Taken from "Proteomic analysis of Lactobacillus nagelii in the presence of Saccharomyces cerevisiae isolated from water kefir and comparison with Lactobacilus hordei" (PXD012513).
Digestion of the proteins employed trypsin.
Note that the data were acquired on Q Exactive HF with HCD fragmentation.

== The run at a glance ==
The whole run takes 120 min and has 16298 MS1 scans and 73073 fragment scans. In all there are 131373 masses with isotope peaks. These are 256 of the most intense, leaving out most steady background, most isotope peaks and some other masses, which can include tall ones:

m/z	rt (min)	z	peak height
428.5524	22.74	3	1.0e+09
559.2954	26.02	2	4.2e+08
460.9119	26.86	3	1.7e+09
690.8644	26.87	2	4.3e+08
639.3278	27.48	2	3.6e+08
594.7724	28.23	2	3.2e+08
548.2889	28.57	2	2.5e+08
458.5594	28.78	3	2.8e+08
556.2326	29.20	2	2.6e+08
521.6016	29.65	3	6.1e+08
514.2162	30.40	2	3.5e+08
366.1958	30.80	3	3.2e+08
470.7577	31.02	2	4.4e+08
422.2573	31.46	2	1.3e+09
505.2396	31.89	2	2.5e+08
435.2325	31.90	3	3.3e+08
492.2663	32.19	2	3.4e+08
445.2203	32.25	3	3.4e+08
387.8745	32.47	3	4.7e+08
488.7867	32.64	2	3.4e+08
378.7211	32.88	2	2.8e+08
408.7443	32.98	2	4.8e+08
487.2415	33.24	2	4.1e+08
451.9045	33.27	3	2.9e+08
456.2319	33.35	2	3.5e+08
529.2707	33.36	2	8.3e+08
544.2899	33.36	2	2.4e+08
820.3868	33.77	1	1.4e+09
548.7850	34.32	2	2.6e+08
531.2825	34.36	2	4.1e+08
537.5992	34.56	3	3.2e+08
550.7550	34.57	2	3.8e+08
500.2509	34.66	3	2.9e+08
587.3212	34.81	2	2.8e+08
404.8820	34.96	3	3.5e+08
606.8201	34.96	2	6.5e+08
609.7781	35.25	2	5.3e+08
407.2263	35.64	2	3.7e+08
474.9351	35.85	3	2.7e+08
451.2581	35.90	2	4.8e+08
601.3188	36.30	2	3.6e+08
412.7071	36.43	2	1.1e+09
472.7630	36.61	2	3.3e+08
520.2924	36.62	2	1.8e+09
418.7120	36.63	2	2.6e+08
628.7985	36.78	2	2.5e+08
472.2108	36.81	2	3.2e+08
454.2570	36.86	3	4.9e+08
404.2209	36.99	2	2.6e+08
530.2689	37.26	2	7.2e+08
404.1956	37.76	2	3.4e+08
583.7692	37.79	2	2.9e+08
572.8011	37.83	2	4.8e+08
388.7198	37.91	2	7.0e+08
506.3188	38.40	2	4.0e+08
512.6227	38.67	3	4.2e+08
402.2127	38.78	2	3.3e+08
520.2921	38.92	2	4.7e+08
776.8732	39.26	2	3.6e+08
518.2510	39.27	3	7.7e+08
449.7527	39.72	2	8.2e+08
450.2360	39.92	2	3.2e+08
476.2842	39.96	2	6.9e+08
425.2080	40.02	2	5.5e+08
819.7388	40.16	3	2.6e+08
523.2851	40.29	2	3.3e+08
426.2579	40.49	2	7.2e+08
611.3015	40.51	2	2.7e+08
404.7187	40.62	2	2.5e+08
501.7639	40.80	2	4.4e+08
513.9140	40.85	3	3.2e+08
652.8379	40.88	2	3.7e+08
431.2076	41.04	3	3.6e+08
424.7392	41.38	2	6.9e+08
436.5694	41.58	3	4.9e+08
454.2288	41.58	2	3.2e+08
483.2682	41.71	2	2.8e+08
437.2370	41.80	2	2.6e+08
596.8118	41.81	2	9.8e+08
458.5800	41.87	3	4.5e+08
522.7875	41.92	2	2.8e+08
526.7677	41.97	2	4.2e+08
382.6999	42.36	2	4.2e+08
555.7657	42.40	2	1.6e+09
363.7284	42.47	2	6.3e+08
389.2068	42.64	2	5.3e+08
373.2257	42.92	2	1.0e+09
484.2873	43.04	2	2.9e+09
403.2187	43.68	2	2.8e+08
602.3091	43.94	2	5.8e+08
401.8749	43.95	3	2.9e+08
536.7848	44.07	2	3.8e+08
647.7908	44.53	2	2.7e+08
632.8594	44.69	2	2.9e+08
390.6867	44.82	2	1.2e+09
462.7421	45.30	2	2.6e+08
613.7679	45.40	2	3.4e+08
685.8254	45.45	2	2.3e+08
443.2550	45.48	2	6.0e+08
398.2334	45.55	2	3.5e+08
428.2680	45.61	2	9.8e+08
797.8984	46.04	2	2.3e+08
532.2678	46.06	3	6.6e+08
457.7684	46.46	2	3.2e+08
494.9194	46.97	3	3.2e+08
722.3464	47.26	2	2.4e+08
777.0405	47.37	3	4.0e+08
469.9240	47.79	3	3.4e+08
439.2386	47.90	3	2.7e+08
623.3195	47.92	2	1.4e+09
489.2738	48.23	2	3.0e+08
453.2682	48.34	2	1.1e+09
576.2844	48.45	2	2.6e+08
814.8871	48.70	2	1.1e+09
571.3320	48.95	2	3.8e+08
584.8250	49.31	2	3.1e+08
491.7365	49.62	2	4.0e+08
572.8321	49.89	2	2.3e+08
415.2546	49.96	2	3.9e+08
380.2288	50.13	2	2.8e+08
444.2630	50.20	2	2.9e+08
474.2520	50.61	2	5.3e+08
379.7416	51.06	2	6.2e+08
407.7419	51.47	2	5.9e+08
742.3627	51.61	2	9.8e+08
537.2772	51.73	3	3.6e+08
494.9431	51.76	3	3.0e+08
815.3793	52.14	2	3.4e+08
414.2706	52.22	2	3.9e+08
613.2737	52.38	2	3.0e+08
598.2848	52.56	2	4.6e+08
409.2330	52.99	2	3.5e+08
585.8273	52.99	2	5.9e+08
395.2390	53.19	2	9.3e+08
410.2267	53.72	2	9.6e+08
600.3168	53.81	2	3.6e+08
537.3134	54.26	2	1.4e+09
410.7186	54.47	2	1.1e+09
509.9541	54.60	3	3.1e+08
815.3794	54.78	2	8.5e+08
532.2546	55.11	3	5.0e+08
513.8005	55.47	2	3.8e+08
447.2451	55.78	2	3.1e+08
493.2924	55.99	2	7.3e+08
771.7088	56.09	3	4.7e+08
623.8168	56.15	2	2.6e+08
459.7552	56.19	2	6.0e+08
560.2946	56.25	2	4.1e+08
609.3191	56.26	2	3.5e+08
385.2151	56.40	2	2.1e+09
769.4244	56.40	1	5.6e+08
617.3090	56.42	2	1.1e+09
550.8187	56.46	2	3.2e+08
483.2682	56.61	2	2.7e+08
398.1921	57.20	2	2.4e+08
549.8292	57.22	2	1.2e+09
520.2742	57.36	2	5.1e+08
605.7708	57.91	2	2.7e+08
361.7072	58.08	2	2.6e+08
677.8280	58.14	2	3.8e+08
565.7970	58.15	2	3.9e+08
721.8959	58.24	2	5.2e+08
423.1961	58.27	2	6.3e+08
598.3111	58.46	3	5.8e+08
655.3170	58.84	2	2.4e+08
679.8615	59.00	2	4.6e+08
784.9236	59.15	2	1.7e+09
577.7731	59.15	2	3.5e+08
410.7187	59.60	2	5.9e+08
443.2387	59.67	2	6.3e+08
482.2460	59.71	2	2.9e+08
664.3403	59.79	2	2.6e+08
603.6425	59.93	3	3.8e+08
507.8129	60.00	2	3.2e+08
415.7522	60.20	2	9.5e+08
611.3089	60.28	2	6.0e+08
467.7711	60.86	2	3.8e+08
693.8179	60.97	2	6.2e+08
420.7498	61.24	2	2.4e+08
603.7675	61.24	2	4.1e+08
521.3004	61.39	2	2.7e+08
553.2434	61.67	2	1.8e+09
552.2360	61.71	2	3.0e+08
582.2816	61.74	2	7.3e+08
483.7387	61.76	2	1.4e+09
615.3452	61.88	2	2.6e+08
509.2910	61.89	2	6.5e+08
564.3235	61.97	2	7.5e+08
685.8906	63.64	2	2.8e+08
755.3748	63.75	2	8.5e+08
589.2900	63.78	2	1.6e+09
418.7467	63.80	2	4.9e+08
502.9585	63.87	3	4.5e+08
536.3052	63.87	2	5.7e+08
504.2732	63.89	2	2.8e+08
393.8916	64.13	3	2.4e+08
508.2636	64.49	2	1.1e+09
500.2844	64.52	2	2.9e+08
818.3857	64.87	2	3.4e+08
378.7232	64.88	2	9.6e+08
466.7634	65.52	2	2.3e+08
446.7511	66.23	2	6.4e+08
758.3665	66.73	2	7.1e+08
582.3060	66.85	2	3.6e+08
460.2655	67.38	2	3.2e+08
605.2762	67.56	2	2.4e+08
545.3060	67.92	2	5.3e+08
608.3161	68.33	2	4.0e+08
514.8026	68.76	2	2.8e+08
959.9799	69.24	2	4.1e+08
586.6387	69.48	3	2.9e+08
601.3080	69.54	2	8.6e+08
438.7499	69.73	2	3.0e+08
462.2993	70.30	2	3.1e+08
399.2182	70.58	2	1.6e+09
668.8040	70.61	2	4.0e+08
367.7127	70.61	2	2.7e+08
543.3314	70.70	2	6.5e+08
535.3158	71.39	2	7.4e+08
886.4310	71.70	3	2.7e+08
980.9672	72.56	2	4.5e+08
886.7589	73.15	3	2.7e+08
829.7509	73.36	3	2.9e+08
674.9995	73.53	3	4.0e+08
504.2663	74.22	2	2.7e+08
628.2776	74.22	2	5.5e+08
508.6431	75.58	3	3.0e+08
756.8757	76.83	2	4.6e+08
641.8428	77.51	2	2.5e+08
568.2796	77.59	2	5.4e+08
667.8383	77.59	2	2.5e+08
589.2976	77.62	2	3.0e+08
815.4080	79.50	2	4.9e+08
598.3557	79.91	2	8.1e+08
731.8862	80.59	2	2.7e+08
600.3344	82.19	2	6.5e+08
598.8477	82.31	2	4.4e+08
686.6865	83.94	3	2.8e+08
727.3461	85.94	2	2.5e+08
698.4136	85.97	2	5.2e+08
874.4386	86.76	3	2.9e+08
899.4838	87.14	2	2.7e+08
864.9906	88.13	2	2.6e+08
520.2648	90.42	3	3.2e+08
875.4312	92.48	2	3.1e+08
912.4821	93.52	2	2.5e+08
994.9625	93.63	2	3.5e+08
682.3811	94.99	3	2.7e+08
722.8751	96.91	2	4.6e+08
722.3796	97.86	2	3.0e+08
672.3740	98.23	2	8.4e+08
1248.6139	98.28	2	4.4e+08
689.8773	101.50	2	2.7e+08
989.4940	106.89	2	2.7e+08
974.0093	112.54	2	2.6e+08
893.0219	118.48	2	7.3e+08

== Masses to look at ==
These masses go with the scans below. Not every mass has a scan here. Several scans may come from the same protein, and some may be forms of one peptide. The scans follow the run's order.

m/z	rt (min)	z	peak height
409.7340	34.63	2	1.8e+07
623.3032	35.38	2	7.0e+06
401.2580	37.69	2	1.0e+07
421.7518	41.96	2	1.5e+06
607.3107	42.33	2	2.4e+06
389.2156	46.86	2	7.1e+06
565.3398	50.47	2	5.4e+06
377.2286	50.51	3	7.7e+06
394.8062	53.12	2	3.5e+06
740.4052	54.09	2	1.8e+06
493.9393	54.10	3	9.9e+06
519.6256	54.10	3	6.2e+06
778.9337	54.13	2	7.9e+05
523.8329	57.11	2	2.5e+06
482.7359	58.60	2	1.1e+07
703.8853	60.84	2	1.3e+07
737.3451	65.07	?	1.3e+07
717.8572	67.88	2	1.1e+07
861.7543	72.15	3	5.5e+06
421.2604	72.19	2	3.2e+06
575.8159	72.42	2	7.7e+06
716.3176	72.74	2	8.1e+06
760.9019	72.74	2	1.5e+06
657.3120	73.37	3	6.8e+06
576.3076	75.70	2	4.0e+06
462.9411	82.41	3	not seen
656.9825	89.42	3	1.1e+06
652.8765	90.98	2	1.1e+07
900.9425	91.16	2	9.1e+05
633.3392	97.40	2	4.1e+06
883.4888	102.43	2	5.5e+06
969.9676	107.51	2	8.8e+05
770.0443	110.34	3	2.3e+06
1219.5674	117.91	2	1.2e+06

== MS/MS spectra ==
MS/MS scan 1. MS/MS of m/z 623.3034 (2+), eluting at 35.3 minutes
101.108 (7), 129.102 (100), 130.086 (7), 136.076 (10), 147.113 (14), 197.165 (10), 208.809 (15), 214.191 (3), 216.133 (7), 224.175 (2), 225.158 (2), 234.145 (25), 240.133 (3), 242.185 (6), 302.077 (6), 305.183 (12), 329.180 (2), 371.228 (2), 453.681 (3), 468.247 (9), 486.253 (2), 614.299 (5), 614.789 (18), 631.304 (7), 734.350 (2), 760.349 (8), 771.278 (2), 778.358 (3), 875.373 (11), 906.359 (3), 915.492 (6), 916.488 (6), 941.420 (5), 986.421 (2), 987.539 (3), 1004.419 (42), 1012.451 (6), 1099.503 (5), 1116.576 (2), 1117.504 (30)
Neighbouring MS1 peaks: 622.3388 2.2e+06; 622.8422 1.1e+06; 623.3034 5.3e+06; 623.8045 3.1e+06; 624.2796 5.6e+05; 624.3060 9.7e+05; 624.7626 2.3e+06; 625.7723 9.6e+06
Best candidate: KIEDEYYASK - 99%
From: Septation ring formation regulator EzrA (ezrA, A0A3Q8C978, Liquorilactobacillus hordei)
What each peak is:
ion	m/z
y1	147.113
y2	234.145
y3	305.183
y4	468.247
y5	631.304
y6	760.349
y7	875.373
y8	1004.419
y9	1117.504
b2	242.185
b3	371.228
b4	486.253
b6	778.358
b7	941.420
b8	1012.451
b9	1099.503
y1-H2O	129.102
y1-NH3	130.086
y2-H2O	216.133
y8-H2O	986.421
b2-H2O	224.175
b2-NH3	225.158
a1	101.108
a2	214.191
prec-H2O++	614.299
prec-NH3++	614.789
imm. Y	136.076

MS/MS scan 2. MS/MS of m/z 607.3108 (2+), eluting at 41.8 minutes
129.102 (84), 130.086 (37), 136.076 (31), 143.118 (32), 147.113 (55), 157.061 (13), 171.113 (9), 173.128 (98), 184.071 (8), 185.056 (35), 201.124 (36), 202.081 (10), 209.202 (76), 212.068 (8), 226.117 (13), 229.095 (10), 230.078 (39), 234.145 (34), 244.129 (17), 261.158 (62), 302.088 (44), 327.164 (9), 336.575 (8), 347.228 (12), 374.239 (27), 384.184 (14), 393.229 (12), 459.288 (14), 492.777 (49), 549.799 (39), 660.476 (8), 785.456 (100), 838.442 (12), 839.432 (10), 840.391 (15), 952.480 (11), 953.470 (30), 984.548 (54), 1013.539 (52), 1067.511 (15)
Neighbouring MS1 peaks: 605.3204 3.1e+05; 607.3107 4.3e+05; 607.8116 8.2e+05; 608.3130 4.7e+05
Best candidate: TVDVFDYINK - 35%
From: Arf guanine nucleotide exchange factor SYT1 (SYT1, Q06836, Saccharomyces cerevisiae), if the peptide is right
What each peak is:
ion	m/z
y1	147.113
y2	261.158
y3	374.239
b2	201.124
b7	840.391
b8	953.470
b9	1067.511
y1-H2O	129.102
y1-NH3	130.086
y2-NH3	244.129
a2	173.128
imm. Y	136.076

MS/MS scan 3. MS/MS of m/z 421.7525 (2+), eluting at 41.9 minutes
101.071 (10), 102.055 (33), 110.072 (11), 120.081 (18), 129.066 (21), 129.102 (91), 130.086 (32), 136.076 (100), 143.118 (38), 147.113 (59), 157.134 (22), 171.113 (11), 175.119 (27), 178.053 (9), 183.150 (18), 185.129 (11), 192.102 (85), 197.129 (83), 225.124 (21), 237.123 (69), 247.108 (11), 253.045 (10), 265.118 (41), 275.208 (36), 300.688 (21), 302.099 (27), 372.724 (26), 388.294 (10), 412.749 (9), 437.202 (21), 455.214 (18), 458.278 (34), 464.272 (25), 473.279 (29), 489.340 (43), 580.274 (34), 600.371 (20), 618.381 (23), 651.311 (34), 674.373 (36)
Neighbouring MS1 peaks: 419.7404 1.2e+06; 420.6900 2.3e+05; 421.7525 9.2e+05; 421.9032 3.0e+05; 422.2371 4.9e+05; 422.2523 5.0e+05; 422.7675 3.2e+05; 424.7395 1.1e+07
Best candidate: [Gln->pyro-Glu]-QIETLKK - 99%
From: Septation ring formation regulator EzrA (ezrA, A0A3Q8C978, Liquorilactobacillus hordei)
What each peak is:
ion	m/z
y1	147.113
y2	275.208
y3	388.294
y4	489.340
y5	618.381
b2	225.124
b4	455.214
y1-H2O	129.102
y1-NH3	130.086
y5-H2O	600.371
y5-H2O++	300.688
b4-H2O	437.202
a2	197.129
prec-H2O++	412.749
imm. Q	101.071
imm. E	102.055

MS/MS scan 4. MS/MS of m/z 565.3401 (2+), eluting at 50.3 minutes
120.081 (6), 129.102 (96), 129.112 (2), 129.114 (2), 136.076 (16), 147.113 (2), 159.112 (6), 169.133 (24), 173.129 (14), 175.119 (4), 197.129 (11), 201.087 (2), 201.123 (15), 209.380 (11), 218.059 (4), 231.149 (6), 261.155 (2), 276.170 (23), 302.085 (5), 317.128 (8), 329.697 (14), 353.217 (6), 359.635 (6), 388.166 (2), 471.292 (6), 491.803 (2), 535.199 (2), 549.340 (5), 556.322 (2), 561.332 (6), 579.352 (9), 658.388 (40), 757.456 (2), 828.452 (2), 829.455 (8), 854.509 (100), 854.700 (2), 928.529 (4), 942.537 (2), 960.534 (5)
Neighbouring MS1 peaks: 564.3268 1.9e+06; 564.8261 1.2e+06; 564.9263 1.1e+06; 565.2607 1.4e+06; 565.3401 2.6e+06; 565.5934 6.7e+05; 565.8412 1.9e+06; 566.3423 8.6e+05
Best candidate: FKPVPTTLAR - 99%
From: Xaa-Pro dipeptidyl-peptidase (pepX, A0A3Q8CS18, Liquorilactobacillus hordei)
What each peak is:
ion	m/z
y1	175.119
y5	561.332
y6	658.388
y6++	329.697
y7	757.456
y8	854.509
y9++	491.803
b2	276.170
internal-PV-CO	169.133
internal-PV	197.129
imm. F	120.081
imm. R	129.114

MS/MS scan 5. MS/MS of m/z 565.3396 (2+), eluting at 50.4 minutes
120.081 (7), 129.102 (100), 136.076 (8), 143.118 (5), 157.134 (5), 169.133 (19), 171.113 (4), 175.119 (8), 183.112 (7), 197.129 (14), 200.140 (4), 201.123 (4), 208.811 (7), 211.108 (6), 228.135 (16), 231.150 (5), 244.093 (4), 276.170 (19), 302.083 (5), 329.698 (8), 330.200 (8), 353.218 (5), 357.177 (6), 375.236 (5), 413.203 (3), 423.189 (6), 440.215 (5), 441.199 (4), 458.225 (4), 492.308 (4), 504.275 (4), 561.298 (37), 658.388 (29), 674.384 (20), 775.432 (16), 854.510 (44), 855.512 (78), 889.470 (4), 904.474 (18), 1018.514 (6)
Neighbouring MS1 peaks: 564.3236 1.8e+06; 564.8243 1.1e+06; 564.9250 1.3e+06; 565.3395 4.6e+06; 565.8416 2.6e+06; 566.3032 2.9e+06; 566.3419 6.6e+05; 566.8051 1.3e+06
The same precursor as scan 4 and at about the same time. The peaks in common include scan 4's b2, y1, y6, y6++ and y8.
Best candidate: FKPVPTTLAR - 90%
From: Xaa-Pro dipeptidyl-peptidase (pepX, A0A3Q8CS18, Liquorilactobacillus hordei)
What each peak is:
ion	m/z
y1	175.119
y6	658.388
y6++	329.698
y8	854.510
b2	276.170
imm. F	120.081

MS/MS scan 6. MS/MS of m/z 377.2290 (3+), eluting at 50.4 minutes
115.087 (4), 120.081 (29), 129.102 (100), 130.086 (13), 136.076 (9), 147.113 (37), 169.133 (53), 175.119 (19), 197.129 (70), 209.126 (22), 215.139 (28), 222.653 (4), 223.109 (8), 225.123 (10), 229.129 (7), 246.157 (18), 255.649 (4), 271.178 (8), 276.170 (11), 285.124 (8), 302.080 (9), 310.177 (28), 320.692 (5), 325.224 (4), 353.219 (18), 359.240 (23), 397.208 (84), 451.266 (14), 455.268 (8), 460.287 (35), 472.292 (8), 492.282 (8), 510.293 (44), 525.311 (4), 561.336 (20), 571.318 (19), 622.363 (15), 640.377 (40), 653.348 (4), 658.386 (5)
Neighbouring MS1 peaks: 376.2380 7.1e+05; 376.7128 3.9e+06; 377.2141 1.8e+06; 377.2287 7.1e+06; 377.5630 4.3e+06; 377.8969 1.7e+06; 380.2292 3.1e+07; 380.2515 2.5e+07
Same neutral mass as scan 4, at another charge and at about the same time. Shared peaks include scan 4's b2, y1, y5 and y6.
Best candidate: FKPVPTTLAR - 99%
From: Xaa-Pro dipeptidyl-peptidase (pepX, A0A3Q8CS18, Liquorilactobacillus hordei)
What each peak is:
ion	m/z
y1	175.119
y2	246.157
y3	359.240
y4	460.287
y5	561.336
y6	658.386
b2	276.170
b4	472.292
y2-NH3	229.129
y6-H2O	640.377
y6-H2O++	320.692
b4-NH3	455.268
internal-KPV	325.224
imm. F	120.081

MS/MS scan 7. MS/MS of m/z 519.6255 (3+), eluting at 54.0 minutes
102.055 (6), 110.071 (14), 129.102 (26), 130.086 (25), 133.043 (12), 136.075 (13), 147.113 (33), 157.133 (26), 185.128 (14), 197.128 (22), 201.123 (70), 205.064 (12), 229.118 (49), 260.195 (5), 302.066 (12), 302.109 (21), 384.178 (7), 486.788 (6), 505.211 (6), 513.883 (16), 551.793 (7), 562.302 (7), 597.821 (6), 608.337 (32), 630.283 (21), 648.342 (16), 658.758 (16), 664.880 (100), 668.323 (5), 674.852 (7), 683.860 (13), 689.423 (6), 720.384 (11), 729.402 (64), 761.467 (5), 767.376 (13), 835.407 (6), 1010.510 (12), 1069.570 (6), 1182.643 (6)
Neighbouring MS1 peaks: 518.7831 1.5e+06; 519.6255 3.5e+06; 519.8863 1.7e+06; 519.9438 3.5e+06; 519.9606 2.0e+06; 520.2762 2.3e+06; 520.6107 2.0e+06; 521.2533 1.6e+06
Best candidate: VEIIRPSETNTGLK - 90%
From: Xaa-Pro dipeptidyl-peptidase (pepX, A0A3Q8CS18, Liquorilactobacillus hordei)
What each peak is:
ion	m/z
y1	147.113
y2	260.195
y10++	551.793
y11++	608.337
y12++	664.880
y13++	729.402
b2	229.118
y1-H2O	129.102
y1-NH3	130.086
a2	201.123
imm. E	102.055

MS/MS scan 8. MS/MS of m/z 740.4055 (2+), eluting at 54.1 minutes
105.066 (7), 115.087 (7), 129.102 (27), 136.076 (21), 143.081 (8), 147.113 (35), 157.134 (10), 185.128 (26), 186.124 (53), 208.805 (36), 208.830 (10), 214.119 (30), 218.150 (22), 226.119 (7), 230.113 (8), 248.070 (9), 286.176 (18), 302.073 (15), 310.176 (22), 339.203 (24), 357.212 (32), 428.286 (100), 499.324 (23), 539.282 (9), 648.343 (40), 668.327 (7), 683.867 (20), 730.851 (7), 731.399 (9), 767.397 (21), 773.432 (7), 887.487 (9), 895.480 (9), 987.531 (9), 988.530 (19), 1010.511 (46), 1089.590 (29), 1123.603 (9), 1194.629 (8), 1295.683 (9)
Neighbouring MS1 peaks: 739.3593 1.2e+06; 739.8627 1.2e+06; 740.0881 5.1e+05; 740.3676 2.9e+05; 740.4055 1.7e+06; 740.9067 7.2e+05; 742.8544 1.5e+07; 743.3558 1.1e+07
Best candidate: IATAIDKVETGAYK - 99%
From: Septation ring formation regulator EzrA (ezrA, A0A3Q8C978, Liquorilactobacillus hordei)
What each peak is:
ion	m/z
y1	147.113
y2	310.176
y5	539.282
y6	668.327
y7	767.397
y8	895.480
y9	1010.511
y10	1123.603
y11	1194.629
y12	1295.683
y12++	648.343
y13++	683.867
b2	185.128
b3	286.176
b4	357.212
y1-H2O	129.102
b4-H2O	339.203
a2	157.134
prec-H2O++	731.399
internal-TGA	230.113
imm. Y	136.076

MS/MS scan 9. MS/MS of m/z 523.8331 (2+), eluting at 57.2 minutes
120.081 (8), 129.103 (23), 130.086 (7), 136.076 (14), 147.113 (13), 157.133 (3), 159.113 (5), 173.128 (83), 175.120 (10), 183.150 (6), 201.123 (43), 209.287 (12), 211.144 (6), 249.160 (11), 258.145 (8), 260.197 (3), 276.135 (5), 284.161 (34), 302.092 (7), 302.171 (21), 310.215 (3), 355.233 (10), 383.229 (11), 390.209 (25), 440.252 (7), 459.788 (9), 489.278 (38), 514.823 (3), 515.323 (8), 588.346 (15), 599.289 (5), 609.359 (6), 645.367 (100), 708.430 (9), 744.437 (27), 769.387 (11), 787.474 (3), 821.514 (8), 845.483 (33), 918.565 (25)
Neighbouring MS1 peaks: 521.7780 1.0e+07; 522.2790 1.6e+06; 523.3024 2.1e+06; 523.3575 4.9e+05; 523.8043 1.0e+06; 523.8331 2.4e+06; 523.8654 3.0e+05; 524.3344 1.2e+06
Best candidate: KPIVYSVLK - 99%
From: Septation ring formation regulator EzrA (ezrA, A0A3Q8C978, Liquorilactobacillus hordei)
What each peak is:
ion	m/z
y1	147.113
y2	260.197
y5	609.359
y6	708.430
y7	821.514
y8	918.565
y8++	459.788
b7	787.474
y1-H2O	129.103
y1-NH3	130.086
b4-NH3++	211.144
prec-NH3++	515.323
imm. Y	136.076
Looks chimeric with: SLTVGVVGTGR, 2+, precursor 523.30. Ions: y1 175.120, b2 201.123, b3 302.171, y4 390.209, y5 489.278, y6 588.346, y7 645.367, y8 744.437, y9 845.483

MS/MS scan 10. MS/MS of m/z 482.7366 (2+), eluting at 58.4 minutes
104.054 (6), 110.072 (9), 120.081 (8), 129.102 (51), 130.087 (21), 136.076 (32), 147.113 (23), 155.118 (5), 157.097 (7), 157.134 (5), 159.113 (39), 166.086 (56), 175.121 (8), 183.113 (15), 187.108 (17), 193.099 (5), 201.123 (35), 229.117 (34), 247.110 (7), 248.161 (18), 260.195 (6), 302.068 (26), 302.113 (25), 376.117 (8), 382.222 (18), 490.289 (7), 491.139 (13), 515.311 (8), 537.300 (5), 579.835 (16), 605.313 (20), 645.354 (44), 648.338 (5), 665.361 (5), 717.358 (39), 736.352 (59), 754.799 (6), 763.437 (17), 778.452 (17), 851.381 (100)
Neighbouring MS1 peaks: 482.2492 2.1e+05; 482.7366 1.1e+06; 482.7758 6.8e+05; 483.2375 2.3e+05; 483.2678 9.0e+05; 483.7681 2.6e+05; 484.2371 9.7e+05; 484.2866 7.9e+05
Best candidate: IDMDEITK - 99%
From: Septation ring formation regulator EzrA (ezrA, A0A3Q8C978, Liquorilactobacillus hordei)
What each peak is:
ion	m/z
y1	147.113
y2	248.161
y4	490.289
y5	605.313
y6	736.352
y7	851.381
b2	229.117
y1-H2O	129.102
y1-NH3	130.087
a2	201.123
internal-MDE	376.117
imm. M	104.054

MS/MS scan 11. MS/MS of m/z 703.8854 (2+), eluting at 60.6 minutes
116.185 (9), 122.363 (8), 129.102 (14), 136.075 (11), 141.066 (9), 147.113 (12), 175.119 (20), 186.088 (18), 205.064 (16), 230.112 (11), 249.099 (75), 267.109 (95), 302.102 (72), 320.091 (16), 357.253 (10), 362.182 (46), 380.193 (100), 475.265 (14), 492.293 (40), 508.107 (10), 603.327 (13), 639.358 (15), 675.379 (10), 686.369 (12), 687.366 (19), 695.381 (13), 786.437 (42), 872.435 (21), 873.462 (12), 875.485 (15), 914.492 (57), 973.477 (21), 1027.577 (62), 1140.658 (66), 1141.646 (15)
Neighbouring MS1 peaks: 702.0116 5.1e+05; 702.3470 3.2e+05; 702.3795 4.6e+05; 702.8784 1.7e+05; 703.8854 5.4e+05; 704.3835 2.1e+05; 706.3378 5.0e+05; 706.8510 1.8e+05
Best candidate: EHLLQVENSPLK - 99%
From: Xaa-Pro dipeptidyl-peptidase (pepX, A0A3Q8CS18, Liquorilactobacillus hordei)
What each peak is:
ion	m/z
y1	147.113
y3	357.253
y6	687.366
y7	786.437
y8	914.492
y9	1027.577
y10	1140.658
y11++	639.358
b2	267.109
b3	380.193
y1-H2O	129.102
b2-H2O	249.099
b3-H2O	362.182
b4-H2O	475.265
b5-H2O	603.327
prec-NH3++	695.381
internal-HLLQ	492.293

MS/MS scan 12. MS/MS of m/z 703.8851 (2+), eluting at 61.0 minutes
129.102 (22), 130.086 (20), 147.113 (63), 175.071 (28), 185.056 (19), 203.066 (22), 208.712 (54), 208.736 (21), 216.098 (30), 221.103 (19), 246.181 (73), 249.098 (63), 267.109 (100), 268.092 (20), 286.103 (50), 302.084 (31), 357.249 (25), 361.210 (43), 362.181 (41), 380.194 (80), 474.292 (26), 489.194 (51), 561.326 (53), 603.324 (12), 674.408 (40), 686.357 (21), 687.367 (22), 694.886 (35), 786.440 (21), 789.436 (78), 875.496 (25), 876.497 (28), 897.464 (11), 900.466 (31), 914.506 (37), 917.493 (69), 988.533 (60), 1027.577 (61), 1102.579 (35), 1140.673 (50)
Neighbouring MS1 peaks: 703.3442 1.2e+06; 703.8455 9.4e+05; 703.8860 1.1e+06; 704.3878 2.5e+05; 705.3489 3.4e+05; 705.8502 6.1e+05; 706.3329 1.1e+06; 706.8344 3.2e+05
The same precursor as scan 11 and at about the same time. Recurring here: that scan's b3, y1, y3, y6, y7, y8, y9 and y10.
Best candidate: EHLLQVENSPLK - 99%
From: Xaa-Pro dipeptidyl-peptidase (pepX, A0A3Q8CS18, Liquorilactobacillus hordei)
What each peak is:
ion	m/z
y1	147.113
y3	357.249
y6	687.367
y7	786.440
y8	914.506
y9	1027.577
y10	1140.673
b2	267.109
b3	380.194
y1-H2O	129.102
y1-NH3	130.086
y8-NH3	897.464
b2-H2O	249.098
b3-H2O	362.181
b5-H2O	603.324
prec-H2O++	694.886

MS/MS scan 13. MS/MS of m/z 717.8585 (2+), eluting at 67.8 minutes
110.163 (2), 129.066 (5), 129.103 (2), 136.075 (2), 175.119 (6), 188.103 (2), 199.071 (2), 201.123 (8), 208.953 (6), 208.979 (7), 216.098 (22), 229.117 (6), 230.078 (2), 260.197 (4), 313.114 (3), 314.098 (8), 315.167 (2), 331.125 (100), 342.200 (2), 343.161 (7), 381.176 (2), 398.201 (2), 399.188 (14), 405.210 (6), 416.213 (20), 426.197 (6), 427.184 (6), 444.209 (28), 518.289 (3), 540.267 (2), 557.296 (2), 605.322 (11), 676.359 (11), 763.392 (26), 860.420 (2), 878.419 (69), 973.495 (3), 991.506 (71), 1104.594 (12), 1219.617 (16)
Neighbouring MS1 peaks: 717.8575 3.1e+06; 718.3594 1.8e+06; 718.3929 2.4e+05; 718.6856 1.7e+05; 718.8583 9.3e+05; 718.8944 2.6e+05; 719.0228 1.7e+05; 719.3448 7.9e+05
Best candidate: TNDIIDSASLTER - 99%
From: Septation ring formation regulator EzrA (ezrA, A0A3Q8C978, Liquorilactobacillus hordei)
What each peak is:
ion	m/z
y1	175.119
y3	405.210
y4	518.289
y5	605.322
y6	676.359
y7	763.392
y8	878.419
y9	991.506
y10	1104.594
y11	1219.617
b2	216.098
b3	331.125
b4	444.209
b5	557.296
y8-H2O	860.420
y9-H2O	973.495
b2-NH3	199.071
b3-H2O	313.114
b3-NH3	314.098
b4-H2O	426.197
b4-NH3	427.184
b5-NH3	540.267
a2	188.103
a4	416.213
internal-SL	201.123
internal-DI	229.117
internal-ND	230.078
internal-DII	342.200
internal-NDI	343.161

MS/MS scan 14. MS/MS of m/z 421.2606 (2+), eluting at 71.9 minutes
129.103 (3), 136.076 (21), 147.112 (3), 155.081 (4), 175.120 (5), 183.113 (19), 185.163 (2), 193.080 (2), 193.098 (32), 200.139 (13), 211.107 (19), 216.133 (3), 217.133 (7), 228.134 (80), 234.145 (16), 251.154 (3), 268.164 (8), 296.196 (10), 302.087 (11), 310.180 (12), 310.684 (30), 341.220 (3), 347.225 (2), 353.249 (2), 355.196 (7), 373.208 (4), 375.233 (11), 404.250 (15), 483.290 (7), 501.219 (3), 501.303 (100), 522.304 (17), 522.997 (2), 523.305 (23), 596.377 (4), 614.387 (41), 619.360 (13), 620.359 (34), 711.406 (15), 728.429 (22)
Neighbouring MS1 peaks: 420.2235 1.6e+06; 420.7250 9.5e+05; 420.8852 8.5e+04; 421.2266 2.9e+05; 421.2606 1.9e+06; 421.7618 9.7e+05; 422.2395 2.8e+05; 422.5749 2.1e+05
Best candidate: LNLPGLSK - 99%
From: Septation ring formation regulator EzrA (ezrA, A0A3Q8C978, Liquorilactobacillus hordei)
What each peak is:
ion	m/z
y1	147.112
y2	234.145
y3	347.225
y4	404.250
y5	501.303
y5++	251.154
y6	614.387
y7	728.429
b2	228.134
b3	341.220
y1-H2O	129.103
y2-H2O	216.133
y5-H2O	483.290
y6-H2O	596.377
y7-NH3	711.406
b2-NH3	211.107
a2	200.139
internal-PG	155.081
internal-LPG	268.164
internal-PGLS	355.196

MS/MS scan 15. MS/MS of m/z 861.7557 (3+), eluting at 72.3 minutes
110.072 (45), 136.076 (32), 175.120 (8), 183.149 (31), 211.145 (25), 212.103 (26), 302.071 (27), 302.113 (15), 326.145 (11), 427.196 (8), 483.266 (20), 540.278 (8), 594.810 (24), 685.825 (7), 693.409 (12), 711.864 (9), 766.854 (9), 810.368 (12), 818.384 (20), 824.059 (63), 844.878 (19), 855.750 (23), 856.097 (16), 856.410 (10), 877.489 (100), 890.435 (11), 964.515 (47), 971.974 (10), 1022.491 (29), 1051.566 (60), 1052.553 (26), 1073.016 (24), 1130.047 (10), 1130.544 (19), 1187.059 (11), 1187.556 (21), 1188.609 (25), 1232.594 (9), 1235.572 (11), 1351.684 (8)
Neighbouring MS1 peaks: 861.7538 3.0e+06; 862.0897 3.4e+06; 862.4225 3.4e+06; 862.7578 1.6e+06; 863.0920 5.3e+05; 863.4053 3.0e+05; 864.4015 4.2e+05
Best candidate: IPNNTTYDEIAYHSSPSPLPNPR - 99%
From: Xaa-Pro dipeptidyl-peptidase (pepX, A0A3Q8CS18, Liquorilactobacillus hordei)
What each peak is:
ion	m/z
y1	175.120
y4	483.266
y6	693.409
y8	877.489
y9	964.515
y10	1051.566
y11	1188.609
y11++	594.810
y12	1351.684
y13++	711.864
y16++	890.435
y17++	971.974
y18++	1022.491
y19++	1073.016
y20++	1130.047
y21++	1187.059
y22++	1235.572
y22+++	824.059
b2	211.145
b5	540.278
b11	1232.594
b13++	766.854
b14++	810.368
b15-H2O++	844.878
a2	183.149
prec-H2O+++	855.750
internal-PN	212.103
internal-PNN	326.145
internal-PNNT	427.196
imm. H	110.072
imm. Y	136.076
y20++ iso1	1130.544
y21++ iso1	1187.556

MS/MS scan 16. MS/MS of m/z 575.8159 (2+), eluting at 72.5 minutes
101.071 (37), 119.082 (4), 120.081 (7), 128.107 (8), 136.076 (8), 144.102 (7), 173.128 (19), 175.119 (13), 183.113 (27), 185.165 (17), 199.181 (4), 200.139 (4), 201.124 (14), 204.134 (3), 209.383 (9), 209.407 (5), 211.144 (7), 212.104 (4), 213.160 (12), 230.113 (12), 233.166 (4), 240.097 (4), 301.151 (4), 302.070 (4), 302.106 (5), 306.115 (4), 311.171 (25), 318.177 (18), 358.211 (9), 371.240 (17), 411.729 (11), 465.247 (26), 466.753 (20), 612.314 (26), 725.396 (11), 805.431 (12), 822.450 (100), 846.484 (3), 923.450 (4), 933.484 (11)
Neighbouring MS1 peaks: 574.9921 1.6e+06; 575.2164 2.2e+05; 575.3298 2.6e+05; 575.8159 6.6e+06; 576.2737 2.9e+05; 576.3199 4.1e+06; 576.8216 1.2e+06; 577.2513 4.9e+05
Best candidate: VTQPLFFNGK - 99%
From: Xaa-Pro dipeptidyl-peptidase (pepX, A0A3Q8CS18, Liquorilactobacillus hordei)
What each peak is:
ion	m/z
y2	204.134
y3	318.177
y4	465.247
y5	612.314
y6	725.396
y7	822.450
y7++	411.729
b2	201.124
y3-NH3	301.151
y7-NH3	805.431
y8-NH3	933.484
b2-H2O	183.113
b3-H2O	311.171
a2	173.128
internal-PL	211.144
internal-TQ-H2O	212.104
internal-TQ	230.113
internal-PLF	358.211
imm. Q	101.071
imm. F	120.081

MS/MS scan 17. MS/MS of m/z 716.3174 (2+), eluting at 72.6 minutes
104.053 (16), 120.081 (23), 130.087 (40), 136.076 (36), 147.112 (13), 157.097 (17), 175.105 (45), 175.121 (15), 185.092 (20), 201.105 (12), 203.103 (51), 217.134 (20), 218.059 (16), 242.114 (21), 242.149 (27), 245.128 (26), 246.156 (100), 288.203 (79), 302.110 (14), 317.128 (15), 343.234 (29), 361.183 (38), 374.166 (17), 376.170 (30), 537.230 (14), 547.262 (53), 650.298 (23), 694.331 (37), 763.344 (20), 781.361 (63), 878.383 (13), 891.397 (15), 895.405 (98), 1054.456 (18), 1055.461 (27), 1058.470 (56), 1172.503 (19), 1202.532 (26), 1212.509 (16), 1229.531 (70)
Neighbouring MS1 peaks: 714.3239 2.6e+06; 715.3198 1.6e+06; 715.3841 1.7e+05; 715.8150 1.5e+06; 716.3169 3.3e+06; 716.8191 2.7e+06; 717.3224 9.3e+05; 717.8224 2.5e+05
Best candidate: TTGNYNSFWDAR - 99%
From: Xaa-Pro dipeptidyl-peptidase (pepX, A0A3Q8CS18, Liquorilactobacillus hordei)
What each peak is:
ion	m/z
y1	175.121
y2	246.156
y3	361.183
y4	547.262
y5	694.331
y6	781.361
y7	895.405
y8	1058.470
y9	1172.503
y10	1229.531
b2	203.103
b4	374.166
b5	537.230
y6-H2O	763.344
y7-NH3	878.383
y10-NH3	1212.509
b2-H2O	185.092
b3-H2O	242.114
a2	175.105
imm. F	120.081
imm. Y	136.076

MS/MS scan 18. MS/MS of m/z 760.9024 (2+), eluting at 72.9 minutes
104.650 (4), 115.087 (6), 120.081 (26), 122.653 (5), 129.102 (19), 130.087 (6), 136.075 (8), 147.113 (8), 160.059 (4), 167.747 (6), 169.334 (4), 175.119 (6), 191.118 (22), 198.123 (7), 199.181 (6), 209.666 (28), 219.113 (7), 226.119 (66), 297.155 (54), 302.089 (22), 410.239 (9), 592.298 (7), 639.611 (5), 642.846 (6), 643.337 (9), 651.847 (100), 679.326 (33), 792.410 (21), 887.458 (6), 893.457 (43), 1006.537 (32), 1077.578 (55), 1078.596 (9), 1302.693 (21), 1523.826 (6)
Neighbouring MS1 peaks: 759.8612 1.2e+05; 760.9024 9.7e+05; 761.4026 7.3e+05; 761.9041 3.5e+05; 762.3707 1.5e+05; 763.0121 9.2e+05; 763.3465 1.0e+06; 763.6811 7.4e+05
Best candidate: AFPQALTISSQTEK - 99%
From: Xaa-Pro dipeptidyl-peptidase (pepX, A0A3Q8CS18, Liquorilactobacillus hordei)
What each peak is:
ion	m/z
y1	147.113
y5	592.298
y6	679.326
y7	792.410
y8	893.457
y9	1006.537
y10	1077.578
y12	1302.693
y12++	651.847
b2	219.113
y1-H2O	129.102
y1-NH3	130.087
y12-H2O++	642.846
y12-NH3++	643.337
a2	191.118
internal-PQ-CO	198.123
internal-PQ	226.119
internal-PQA	297.155
internal-PQAL	410.239
imm. F	120.081

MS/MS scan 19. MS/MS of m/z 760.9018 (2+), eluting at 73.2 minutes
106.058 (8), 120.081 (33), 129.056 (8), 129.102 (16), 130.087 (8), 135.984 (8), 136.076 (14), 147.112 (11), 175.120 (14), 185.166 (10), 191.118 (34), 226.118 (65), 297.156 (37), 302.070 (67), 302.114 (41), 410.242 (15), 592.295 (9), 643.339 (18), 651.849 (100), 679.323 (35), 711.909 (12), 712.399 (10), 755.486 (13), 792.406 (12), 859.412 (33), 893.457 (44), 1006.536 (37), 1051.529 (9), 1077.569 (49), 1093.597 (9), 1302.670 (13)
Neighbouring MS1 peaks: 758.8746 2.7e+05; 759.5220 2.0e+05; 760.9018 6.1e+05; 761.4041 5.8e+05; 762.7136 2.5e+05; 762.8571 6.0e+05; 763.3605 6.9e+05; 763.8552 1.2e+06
The same precursor as scan 18 and at about the same time. Recurring here: that scan's y5, y6, y7, y8, y9, y10, y12 and y12++.
Best candidate: AFPQALTISSQTEK - 99%
From: Xaa-Pro dipeptidyl-peptidase (pepX, A0A3Q8CS18, Liquorilactobacillus hordei)
What each peak is:
ion	m/z
y1	147.112
y5	592.295
y6	679.323
y7	792.406
y8	893.457
y9	1006.536
y10	1077.569
y12	1302.670
y12++	651.849
y1-H2O	129.102
y1-NH3	130.087
y12-NH3++	643.339
a2	191.118
internal-PQ	226.118
internal-PQA	297.156
imm. F	120.081

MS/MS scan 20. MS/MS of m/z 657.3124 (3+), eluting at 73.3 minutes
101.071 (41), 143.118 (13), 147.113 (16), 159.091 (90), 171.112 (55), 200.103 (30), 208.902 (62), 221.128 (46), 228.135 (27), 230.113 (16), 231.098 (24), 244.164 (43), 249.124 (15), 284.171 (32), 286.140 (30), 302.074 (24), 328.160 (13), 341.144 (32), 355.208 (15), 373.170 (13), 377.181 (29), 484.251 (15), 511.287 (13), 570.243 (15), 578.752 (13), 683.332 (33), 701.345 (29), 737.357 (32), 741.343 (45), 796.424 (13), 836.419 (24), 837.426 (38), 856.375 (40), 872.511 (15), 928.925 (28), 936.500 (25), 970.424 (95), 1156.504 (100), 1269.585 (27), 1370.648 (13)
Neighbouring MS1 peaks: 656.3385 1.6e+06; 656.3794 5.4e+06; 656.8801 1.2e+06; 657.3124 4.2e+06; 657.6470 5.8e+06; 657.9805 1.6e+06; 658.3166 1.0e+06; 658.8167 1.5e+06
Best candidate: IGDSVQTLWNDEQEAHK - 99%
From: Septation ring formation regulator EzrA (ezrA, A0A3Q8C978, Liquorilactobacillus hordei)
What each peak is:
ion	m/z
y1	147.113
y2	284.171
y3	355.208
y4	484.251
y6	741.343
y7	856.375
y8	970.424
y9	1156.504
y9++	578.752
y10	1269.585
y11	1370.648
y16++	928.925
b2	171.112
b3	286.140
b4	373.170
b7	701.345
y9-NH3++	570.243
b7-H2O	683.332
b8-H2O	796.424
a2	143.118
internal-VQ	228.135
internal-QT	230.113
imm. Q	101.071
imm. W	159.091

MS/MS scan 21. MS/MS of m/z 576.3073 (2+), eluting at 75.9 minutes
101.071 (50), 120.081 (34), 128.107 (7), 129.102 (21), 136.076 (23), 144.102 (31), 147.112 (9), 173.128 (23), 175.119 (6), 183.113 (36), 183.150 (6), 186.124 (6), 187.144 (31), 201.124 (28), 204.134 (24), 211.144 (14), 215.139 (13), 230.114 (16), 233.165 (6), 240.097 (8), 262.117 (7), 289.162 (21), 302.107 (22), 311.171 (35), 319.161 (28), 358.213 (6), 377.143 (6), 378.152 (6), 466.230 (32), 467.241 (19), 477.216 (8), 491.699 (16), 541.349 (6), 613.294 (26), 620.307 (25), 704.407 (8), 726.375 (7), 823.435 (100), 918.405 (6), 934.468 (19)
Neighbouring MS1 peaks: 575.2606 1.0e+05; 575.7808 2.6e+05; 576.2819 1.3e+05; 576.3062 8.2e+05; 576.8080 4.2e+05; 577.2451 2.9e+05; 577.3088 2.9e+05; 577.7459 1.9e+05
Against scan 16, the neutral mass is about 0.98 Da heavier. The peaks in common include scan 16's b2 and y2. Moved by the same mass: that scan's y3 to 319.161, y4 to 466.230, y5 to 613.294, y6 to 726.375, y7 to 823.435.
Best candidate: VTQPLFFN[Deamidated]GK - 99%
From: Xaa-Pro dipeptidyl-peptidase (pepX, A0A3Q8CS18, Liquorilactobacillus hordei)
What each peak is:
ion	m/z
y1	147.112
y2	204.134
y3	319.161
y4	466.230
y5	613.294
y6	726.375
y7	823.435
b2	201.124
y1-H2O	129.102
y2-H2O	186.124
y8-NH3	934.468
b2-H2O	183.113
b3-H2O	311.171
a2	173.128
internal-PL-CO	183.150
internal-PL	211.144
internal-TQ	230.114
internal-PLF	358.213
internal-PLFFN[Deamidated]	620.307
imm. Q	101.071
imm. F	120.081

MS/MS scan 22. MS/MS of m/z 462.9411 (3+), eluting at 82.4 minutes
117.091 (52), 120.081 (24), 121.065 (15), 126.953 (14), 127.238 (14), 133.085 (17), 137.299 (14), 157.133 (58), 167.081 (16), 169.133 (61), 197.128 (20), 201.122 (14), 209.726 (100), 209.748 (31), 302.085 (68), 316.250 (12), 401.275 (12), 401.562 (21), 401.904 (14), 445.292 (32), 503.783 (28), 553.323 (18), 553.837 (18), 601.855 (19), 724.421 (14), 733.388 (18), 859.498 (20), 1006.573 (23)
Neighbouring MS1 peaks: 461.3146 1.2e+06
Best candidate: ALPVFNTDKLIR - 90%
From: Xaa-Pro dipeptidyl-peptidase (pepX, A0A3Q8CS18, Liquorilactobacillus hordei)
What each peak is:
ion	m/z
y7	859.498
y8	1006.573
y8++	503.783
y9++	553.323
y10++	601.855
a2	157.133
imm. F	120.081

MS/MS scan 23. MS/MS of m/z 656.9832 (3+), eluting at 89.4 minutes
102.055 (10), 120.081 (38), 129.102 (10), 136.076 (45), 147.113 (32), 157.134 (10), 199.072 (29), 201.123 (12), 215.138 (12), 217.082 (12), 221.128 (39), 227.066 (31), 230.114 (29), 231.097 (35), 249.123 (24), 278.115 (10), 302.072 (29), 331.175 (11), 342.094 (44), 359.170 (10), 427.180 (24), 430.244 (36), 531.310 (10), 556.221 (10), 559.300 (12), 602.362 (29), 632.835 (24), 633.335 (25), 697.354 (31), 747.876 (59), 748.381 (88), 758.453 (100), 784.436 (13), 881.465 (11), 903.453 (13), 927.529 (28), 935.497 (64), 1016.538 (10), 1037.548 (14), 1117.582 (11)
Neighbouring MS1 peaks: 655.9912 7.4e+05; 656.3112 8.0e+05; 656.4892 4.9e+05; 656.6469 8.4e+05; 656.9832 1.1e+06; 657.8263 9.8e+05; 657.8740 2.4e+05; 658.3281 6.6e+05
Best candidate: EDDLTEFTLDKETPWK as its M+2 isotope - 99%
From: Xaa-Pro dipeptidyl-peptidase (pepX, A0A3Q8CS18, Liquorilactobacillus hordei)
What each peak is:
ion	m/z
y1	147.113
y3	430.244
y7	903.453
y8	1016.538
y9	1117.582
y9++	559.300
y10++	632.835
y11++	697.354
y12++	747.876
y1-H2O	129.102
b2-H2O	227.066
b3-H2O	342.094
b5-H2O	556.221
a1	102.055
a2	217.082
imm. F	120.081
y10++ iso1	633.335
y12++ iso1	748.381

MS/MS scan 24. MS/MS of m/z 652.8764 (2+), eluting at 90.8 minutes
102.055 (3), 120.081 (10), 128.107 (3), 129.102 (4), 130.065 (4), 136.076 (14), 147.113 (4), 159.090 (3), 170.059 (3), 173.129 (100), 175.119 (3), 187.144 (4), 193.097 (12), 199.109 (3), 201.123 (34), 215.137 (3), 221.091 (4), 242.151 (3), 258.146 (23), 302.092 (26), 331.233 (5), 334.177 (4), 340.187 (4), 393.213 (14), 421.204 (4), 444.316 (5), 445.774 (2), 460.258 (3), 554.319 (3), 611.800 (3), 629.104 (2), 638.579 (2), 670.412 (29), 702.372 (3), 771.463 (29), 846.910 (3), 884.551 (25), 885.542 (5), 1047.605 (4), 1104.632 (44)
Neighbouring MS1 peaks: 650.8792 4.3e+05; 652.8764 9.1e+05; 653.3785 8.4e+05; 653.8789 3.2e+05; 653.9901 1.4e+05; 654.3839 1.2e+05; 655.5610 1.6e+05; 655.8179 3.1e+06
Best candidate: SIGYLTPEILAK - 99%
From: Xaa-Pro dipeptidyl-peptidase (pepX, A0A3Q8CS18, Liquorilactobacillus hordei)
What each peak is:
ion	m/z
y1	147.113
y3	331.233
y4	444.316
y6	670.412
y7	771.463
y8	884.551
y9	1047.605
y10	1104.632
b2	201.123
b3	258.146
b4	421.204
y1-H2O	129.102
a2	173.129
a4	393.213
internal-LT-CO	187.144
internal-GY-CO	193.097
internal-TP	199.109
internal-LT	215.137
internal-GY	221.091
internal-IGY	334.177
internal-PEI	340.187
imm. E	102.055
imm. Y	136.076

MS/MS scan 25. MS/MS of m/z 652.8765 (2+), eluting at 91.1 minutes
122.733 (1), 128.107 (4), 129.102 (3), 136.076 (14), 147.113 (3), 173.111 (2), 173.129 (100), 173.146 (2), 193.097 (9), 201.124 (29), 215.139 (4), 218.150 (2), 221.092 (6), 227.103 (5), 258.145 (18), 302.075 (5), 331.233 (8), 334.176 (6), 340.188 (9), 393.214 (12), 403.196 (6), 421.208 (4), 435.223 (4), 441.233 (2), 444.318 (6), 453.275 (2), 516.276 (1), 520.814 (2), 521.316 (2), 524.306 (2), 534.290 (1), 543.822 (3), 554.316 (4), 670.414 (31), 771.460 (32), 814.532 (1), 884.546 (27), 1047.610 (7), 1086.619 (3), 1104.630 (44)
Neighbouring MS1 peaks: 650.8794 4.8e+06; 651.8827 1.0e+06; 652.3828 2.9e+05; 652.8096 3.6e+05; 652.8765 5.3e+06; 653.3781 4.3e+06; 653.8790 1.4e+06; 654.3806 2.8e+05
Same precursor as scan 24 and at about the same time. Recurring here: that scan's y1, y3, y4, y6, y7, y8, y9 and y10.
Best candidate: SIGYLTPEILAK - 99%
From: Xaa-Pro dipeptidyl-peptidase (pepX, A0A3Q8CS18, Liquorilactobacillus hordei)
What each peak is:
ion	m/z
y1	147.113
y2	218.150
y3	331.233
y4	444.318
y6	670.414
y7	771.460
y8	884.546
y9	1047.610
y9++	524.306
y10	1104.630
b2	201.124
b3	258.145
b4	421.208
b5	534.290
y1-H2O	129.102
y10-H2O	1086.619
b4-H2O	403.196
a2	173.129
a4	393.214
internal-GY-CO	193.097
internal-LT	215.139
internal-GY	221.092
internal-PE	227.103
internal-IGY	334.176
internal-PEI	340.188
internal-GYLT	435.223
internal-LTPE	441.233
imm. Y	136.076

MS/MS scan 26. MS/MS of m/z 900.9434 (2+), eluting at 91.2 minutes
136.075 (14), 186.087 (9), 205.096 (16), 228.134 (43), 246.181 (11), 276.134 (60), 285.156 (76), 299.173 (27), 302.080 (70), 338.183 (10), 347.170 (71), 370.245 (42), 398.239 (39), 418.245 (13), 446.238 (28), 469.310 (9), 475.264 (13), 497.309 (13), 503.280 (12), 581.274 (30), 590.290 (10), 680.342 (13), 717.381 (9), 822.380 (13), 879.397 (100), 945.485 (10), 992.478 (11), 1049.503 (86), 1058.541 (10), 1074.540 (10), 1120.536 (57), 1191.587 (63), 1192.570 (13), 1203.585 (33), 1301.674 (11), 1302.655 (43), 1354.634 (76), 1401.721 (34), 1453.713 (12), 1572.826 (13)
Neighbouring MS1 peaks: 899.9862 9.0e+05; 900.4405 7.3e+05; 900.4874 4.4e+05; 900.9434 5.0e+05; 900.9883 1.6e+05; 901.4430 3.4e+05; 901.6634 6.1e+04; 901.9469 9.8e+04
Best candidate: GFAAVYAAGIGTMDSGGVR as its M+1 isotope - 99%
From: Xaa-Pro dipeptidyl-peptidase (pepX, A0A3Q8CS18, Liquorilactobacillus hordei)
What each peak is:
ion	m/z
y5	475.264
y6	590.290
y8	822.380
y9	879.397
y10	992.478
y11	1049.503
y12	1120.536
y13	1191.587
y14	1354.634
y15	1453.713
b2	205.096
b3	276.134
b4	347.170
b5	446.238
b7	680.342
b13-H2O	1192.570
a5	418.245
internal-GIG	228.134
internal-AGIG	299.173
imm. Y	136.075

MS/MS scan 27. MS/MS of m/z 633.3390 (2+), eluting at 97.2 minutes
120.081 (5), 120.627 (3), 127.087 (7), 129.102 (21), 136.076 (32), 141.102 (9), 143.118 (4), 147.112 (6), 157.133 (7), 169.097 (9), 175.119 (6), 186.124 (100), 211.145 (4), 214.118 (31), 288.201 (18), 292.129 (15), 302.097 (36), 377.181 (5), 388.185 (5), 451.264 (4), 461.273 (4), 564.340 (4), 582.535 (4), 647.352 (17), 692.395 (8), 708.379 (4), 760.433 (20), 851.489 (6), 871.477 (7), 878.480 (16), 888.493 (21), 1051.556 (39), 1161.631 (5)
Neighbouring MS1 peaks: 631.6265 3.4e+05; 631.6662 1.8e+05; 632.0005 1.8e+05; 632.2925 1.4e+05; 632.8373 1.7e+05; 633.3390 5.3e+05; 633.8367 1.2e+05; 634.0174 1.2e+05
Best candidate: NVYQLWNSLK as its M+1 isotope - 99%
From: Xaa-Pro dipeptidyl-peptidase (pepX, A0A3Q8CS18, Liquorilactobacillus hordei)
What each peak is:
ion	m/z
y1	147.112
y4	461.273
y5	647.352
y6	760.433
y7	888.493
y8	1051.556
b2	214.118
b3	377.181
y1-H2O	129.102
a2	186.124
internal-YQ	292.129
imm. Y	136.076

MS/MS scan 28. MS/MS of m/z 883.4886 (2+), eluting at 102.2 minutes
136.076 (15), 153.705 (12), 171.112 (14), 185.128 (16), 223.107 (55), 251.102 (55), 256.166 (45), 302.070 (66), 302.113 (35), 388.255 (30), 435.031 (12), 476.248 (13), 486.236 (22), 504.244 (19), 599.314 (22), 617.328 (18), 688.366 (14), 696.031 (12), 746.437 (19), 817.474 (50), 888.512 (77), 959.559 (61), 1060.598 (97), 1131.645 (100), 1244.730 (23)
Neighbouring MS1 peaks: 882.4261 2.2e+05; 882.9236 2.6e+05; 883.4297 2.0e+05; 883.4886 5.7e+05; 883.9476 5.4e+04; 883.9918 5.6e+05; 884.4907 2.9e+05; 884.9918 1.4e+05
Best candidate: SYLGTLATAAATTGVAGLK - 99%
From: Xaa-Pro dipeptidyl-peptidase (pepX, A0A3Q8CS18, Liquorilactobacillus hordei)
What each peak is:
ion	m/z
y4	388.255
y8	746.437
y9	817.474
y10	888.512
y11	959.559
y12	1060.598
y13	1131.645
y14	1244.730
b2	251.102
b5-H2O	504.244
b6-H2O	617.328
b7-H2O	688.366
a2	223.107
internal-LG	171.112
internal-LA	185.128
imm. Y	136.076

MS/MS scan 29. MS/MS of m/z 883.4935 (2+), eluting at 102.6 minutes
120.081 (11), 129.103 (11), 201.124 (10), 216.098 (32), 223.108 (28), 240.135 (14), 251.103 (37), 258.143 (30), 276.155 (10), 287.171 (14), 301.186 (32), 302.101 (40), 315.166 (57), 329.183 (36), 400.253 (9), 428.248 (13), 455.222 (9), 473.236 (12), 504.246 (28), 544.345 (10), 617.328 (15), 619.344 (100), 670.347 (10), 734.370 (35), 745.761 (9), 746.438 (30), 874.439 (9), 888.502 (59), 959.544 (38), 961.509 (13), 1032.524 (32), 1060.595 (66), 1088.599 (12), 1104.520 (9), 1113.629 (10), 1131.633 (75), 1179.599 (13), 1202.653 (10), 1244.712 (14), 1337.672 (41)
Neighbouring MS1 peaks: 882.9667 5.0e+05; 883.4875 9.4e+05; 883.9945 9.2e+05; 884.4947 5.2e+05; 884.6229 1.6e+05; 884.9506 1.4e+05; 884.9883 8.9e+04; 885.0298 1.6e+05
Same precursor as scan 28 and at about the same time. Shared peaks include scan 28's b2, y8, y10, y11, y12, y13 and y14.
Best candidate: SYLGTLATAAATTGVAGLK - 90%
From: Xaa-Pro dipeptidyl-peptidase (pepX, A0A3Q8CS18, Liquorilactobacillus hordei)
What each peak is:
ion	m/z
y6	544.345
y8	746.438
y10	888.502
y11	959.544
y12	1060.595
y13	1131.633
y14	1244.712
b2	251.103
y1-H2O	129.103
y13-H2O	1113.629
b5-H2O	504.246
b6-H2O	617.328
a2	223.108
internal-ATAA	315.166
Looks chimeric with: ISGAVGTFANIDPFVEK, 2+, precursor 882.97. Ions: b2 201.124, b3 258.143, y2 276.155, b4 329.183, b5 428.248, y5 619.344, y6 734.370, y10 1179.599, y12 1337.672

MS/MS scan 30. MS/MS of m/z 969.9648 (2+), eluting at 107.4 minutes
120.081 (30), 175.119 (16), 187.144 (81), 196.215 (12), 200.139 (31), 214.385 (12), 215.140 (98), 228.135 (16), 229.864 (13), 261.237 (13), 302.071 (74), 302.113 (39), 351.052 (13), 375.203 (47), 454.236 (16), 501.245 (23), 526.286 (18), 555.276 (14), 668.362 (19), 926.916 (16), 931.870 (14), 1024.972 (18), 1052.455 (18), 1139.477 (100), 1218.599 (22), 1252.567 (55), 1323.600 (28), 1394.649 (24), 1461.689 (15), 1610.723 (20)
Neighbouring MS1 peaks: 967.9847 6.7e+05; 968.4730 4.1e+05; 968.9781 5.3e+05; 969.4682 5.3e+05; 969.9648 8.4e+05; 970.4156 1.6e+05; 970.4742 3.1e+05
Best candidate: TIISEAAISSWYDYYR as its M+1 isotope - 99%
From: Xaa-Pro dipeptidyl-peptidase (pepX, A0A3Q8CS18, Liquorilactobacillus hordei)
What each peak is:
ion	m/z
y1	175.119
y3	501.245
y7	1052.455
y8	1139.477
y9	1252.567
y10	1323.600
y11	1394.649
y13	1610.723
b2	215.140
b5-H2O	526.286
b7-H2O	668.362
a2	187.144

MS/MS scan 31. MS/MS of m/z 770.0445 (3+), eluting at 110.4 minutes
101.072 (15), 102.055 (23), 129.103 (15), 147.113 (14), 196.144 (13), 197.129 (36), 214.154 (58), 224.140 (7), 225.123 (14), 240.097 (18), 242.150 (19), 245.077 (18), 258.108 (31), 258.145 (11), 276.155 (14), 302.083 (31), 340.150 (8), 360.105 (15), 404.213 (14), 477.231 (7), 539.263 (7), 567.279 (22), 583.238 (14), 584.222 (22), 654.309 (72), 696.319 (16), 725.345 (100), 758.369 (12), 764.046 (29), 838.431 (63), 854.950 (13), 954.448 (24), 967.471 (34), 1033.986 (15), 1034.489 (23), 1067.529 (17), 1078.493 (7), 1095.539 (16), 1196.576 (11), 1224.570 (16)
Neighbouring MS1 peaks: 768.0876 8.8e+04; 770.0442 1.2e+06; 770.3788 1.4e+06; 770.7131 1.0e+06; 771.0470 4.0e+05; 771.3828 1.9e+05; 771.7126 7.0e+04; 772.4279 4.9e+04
Best candidate: QLDEDLKEIEQELASYQEK - 99%
From: Septation ring formation regulator EzrA (ezrA, A0A3Q8C978, Liquorilactobacillus hordei)
What each peak is:
ion	m/z
y1	147.113
y2	276.155
y3	404.213
y4	567.279
y5	654.309
y6	725.345
y7	838.431
y8	967.471
y9	1095.539
y10	1224.570
y17++	1033.986
b2	242.150
y1-H2O	129.103
y2-H2O	258.145
y9-NH3	1078.493
y9-H2O++	539.263
b2-H2O	224.140
b2-NH3	225.123
b3-NH3	340.150
b5-H2O	583.238
b5-NH3	584.222
b6-H2O	696.319
b8-NH3	954.448
b8-H2O++	477.231
b9-NH3	1067.529
b10-NH3	1196.576
a1	101.072
a2	214.154
prec-H2O+++	764.046
internal-EQ-H2O	240.097
internal-DE	245.077
internal-EQ	258.108
internal-DED	360.105
imm. E	102.055
y17++ iso1	1034.489

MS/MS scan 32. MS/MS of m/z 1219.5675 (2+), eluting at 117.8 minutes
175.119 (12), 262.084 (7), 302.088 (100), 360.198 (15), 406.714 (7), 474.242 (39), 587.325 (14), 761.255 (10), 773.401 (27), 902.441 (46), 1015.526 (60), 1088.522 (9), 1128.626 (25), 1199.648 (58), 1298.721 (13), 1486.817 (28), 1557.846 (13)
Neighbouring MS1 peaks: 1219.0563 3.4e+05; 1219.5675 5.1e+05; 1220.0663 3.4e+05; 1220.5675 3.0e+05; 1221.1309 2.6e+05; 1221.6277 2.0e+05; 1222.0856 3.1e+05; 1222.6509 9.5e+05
Best candidate: TC[Carbamidomethyl]GSEDETASTVAIIEWLNGQR as its M+1 isotope - 99%
From: Xaa-Pro dipeptidyl-peptidase (pepX, A0A3Q8CS18, Liquorilactobacillus hordei)
What each peak is:
ion	m/z
y1	175.119
y3	360.198
y4	474.242
y5	587.325
y6	773.401
y7	902.441
y8	1015.526
y9	1128.626
y10	1199.648
y11	1298.721
y13	1486.817
y14	1557.846
y20++	1088.522
b2	262.084
b7-H2O	761.255

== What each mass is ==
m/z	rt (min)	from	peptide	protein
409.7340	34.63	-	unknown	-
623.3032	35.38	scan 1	KIEDEYYASK	ezrA
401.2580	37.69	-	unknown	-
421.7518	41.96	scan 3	[Gln->pyro-Glu]-QIETLKK	ezrA
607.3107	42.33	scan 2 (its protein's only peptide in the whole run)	TVDVFDYINK (only a guess)	SYT1, if the peptide is right (rests on one peptide)
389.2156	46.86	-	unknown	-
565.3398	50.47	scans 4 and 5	FKPVPTTLAR	pepX
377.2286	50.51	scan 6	FKPVPTTLAR	pepX
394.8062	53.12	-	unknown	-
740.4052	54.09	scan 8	IATAIDKVETGAYK	ezrA
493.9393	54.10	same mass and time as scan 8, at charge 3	IATAIDKVETGAYK	ezrA
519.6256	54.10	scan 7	VEIIRPSETNTGLK	pepX
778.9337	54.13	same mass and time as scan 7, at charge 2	VEIIRPSETNTGLK	pepX
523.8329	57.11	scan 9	KPIVYSVLK	ezrA
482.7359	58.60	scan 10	IDMDEITK	ezrA
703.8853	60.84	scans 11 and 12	EHLLQVENSPLK	pepX
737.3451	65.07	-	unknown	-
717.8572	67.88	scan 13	TNDIIDSASLTER	ezrA
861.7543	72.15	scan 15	IPNNTTYDEIAYHSSPSPLPNPR	pepX
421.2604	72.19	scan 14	LNLPGLSK	ezrA
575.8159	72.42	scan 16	VTQPLFFNGK	pepX
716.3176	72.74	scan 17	TTGNYNSFWDAR	pepX
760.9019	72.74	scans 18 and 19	AFPQALTISSQTEK	pepX
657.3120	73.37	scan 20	IGDSVQTLWNDEQEAHK	ezrA
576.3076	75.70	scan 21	VTQPLFFN[Deamidated]GK	pepX
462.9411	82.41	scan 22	ALPVFNTDKLIR	pepX
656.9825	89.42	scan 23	EDDLTEFTLDKETPWK as its M+2 isotope	pepX
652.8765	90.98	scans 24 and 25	SIGYLTPEILAK	pepX
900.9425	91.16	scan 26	GFAAVYAAGIGTMDSGGVR as its M+1 isotope	pepX
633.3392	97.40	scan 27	NVYQLWNSLK as its M+1 isotope	pepX
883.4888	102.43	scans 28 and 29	SYLGTLATAAATTGVAGLK	pepX
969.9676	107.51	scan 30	TIISEAAISSWYDYYR as its M+1 isotope	pepX
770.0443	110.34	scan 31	QLDEDLKEIEQELASYQEK	ezrA
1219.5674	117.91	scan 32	TC[Carbamidomethyl]GSEDETASTVAIIEWLNGQR as its M+1 isotope	pepX

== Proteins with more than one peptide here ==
- Scans 1, 3, 8, 9, 10, 13, 14, 20 and 31: 9 peptides of Septation ring formation regulator EzrA (ezrA, A0A3Q8C978, Liquorilactobacillus hordei). These scans cover residues 350-368, 373-381, 387-393, 401-417, 436-443, 468-475, 491-503 and 542-565 of its 570 residues.
- Scans 4, 5, 6, 7, 11, 12, 15, 16, 17, 18, 19, 21, 22, 23, 24, 25, 26, 27, 28, 29, 30 and 32: 15 peptides of Xaa-Pro dipeptidyl-peptidase (pepX, A0A3Q8CS18, Liquorilactobacillus hordei). These scans cover residues 22-33, 47-60, 163-184, 206-219, 253-275, 304-344, 371-405, 459-470, 498-507, 627-638, 687-696 and 707-722 of its 810 residues.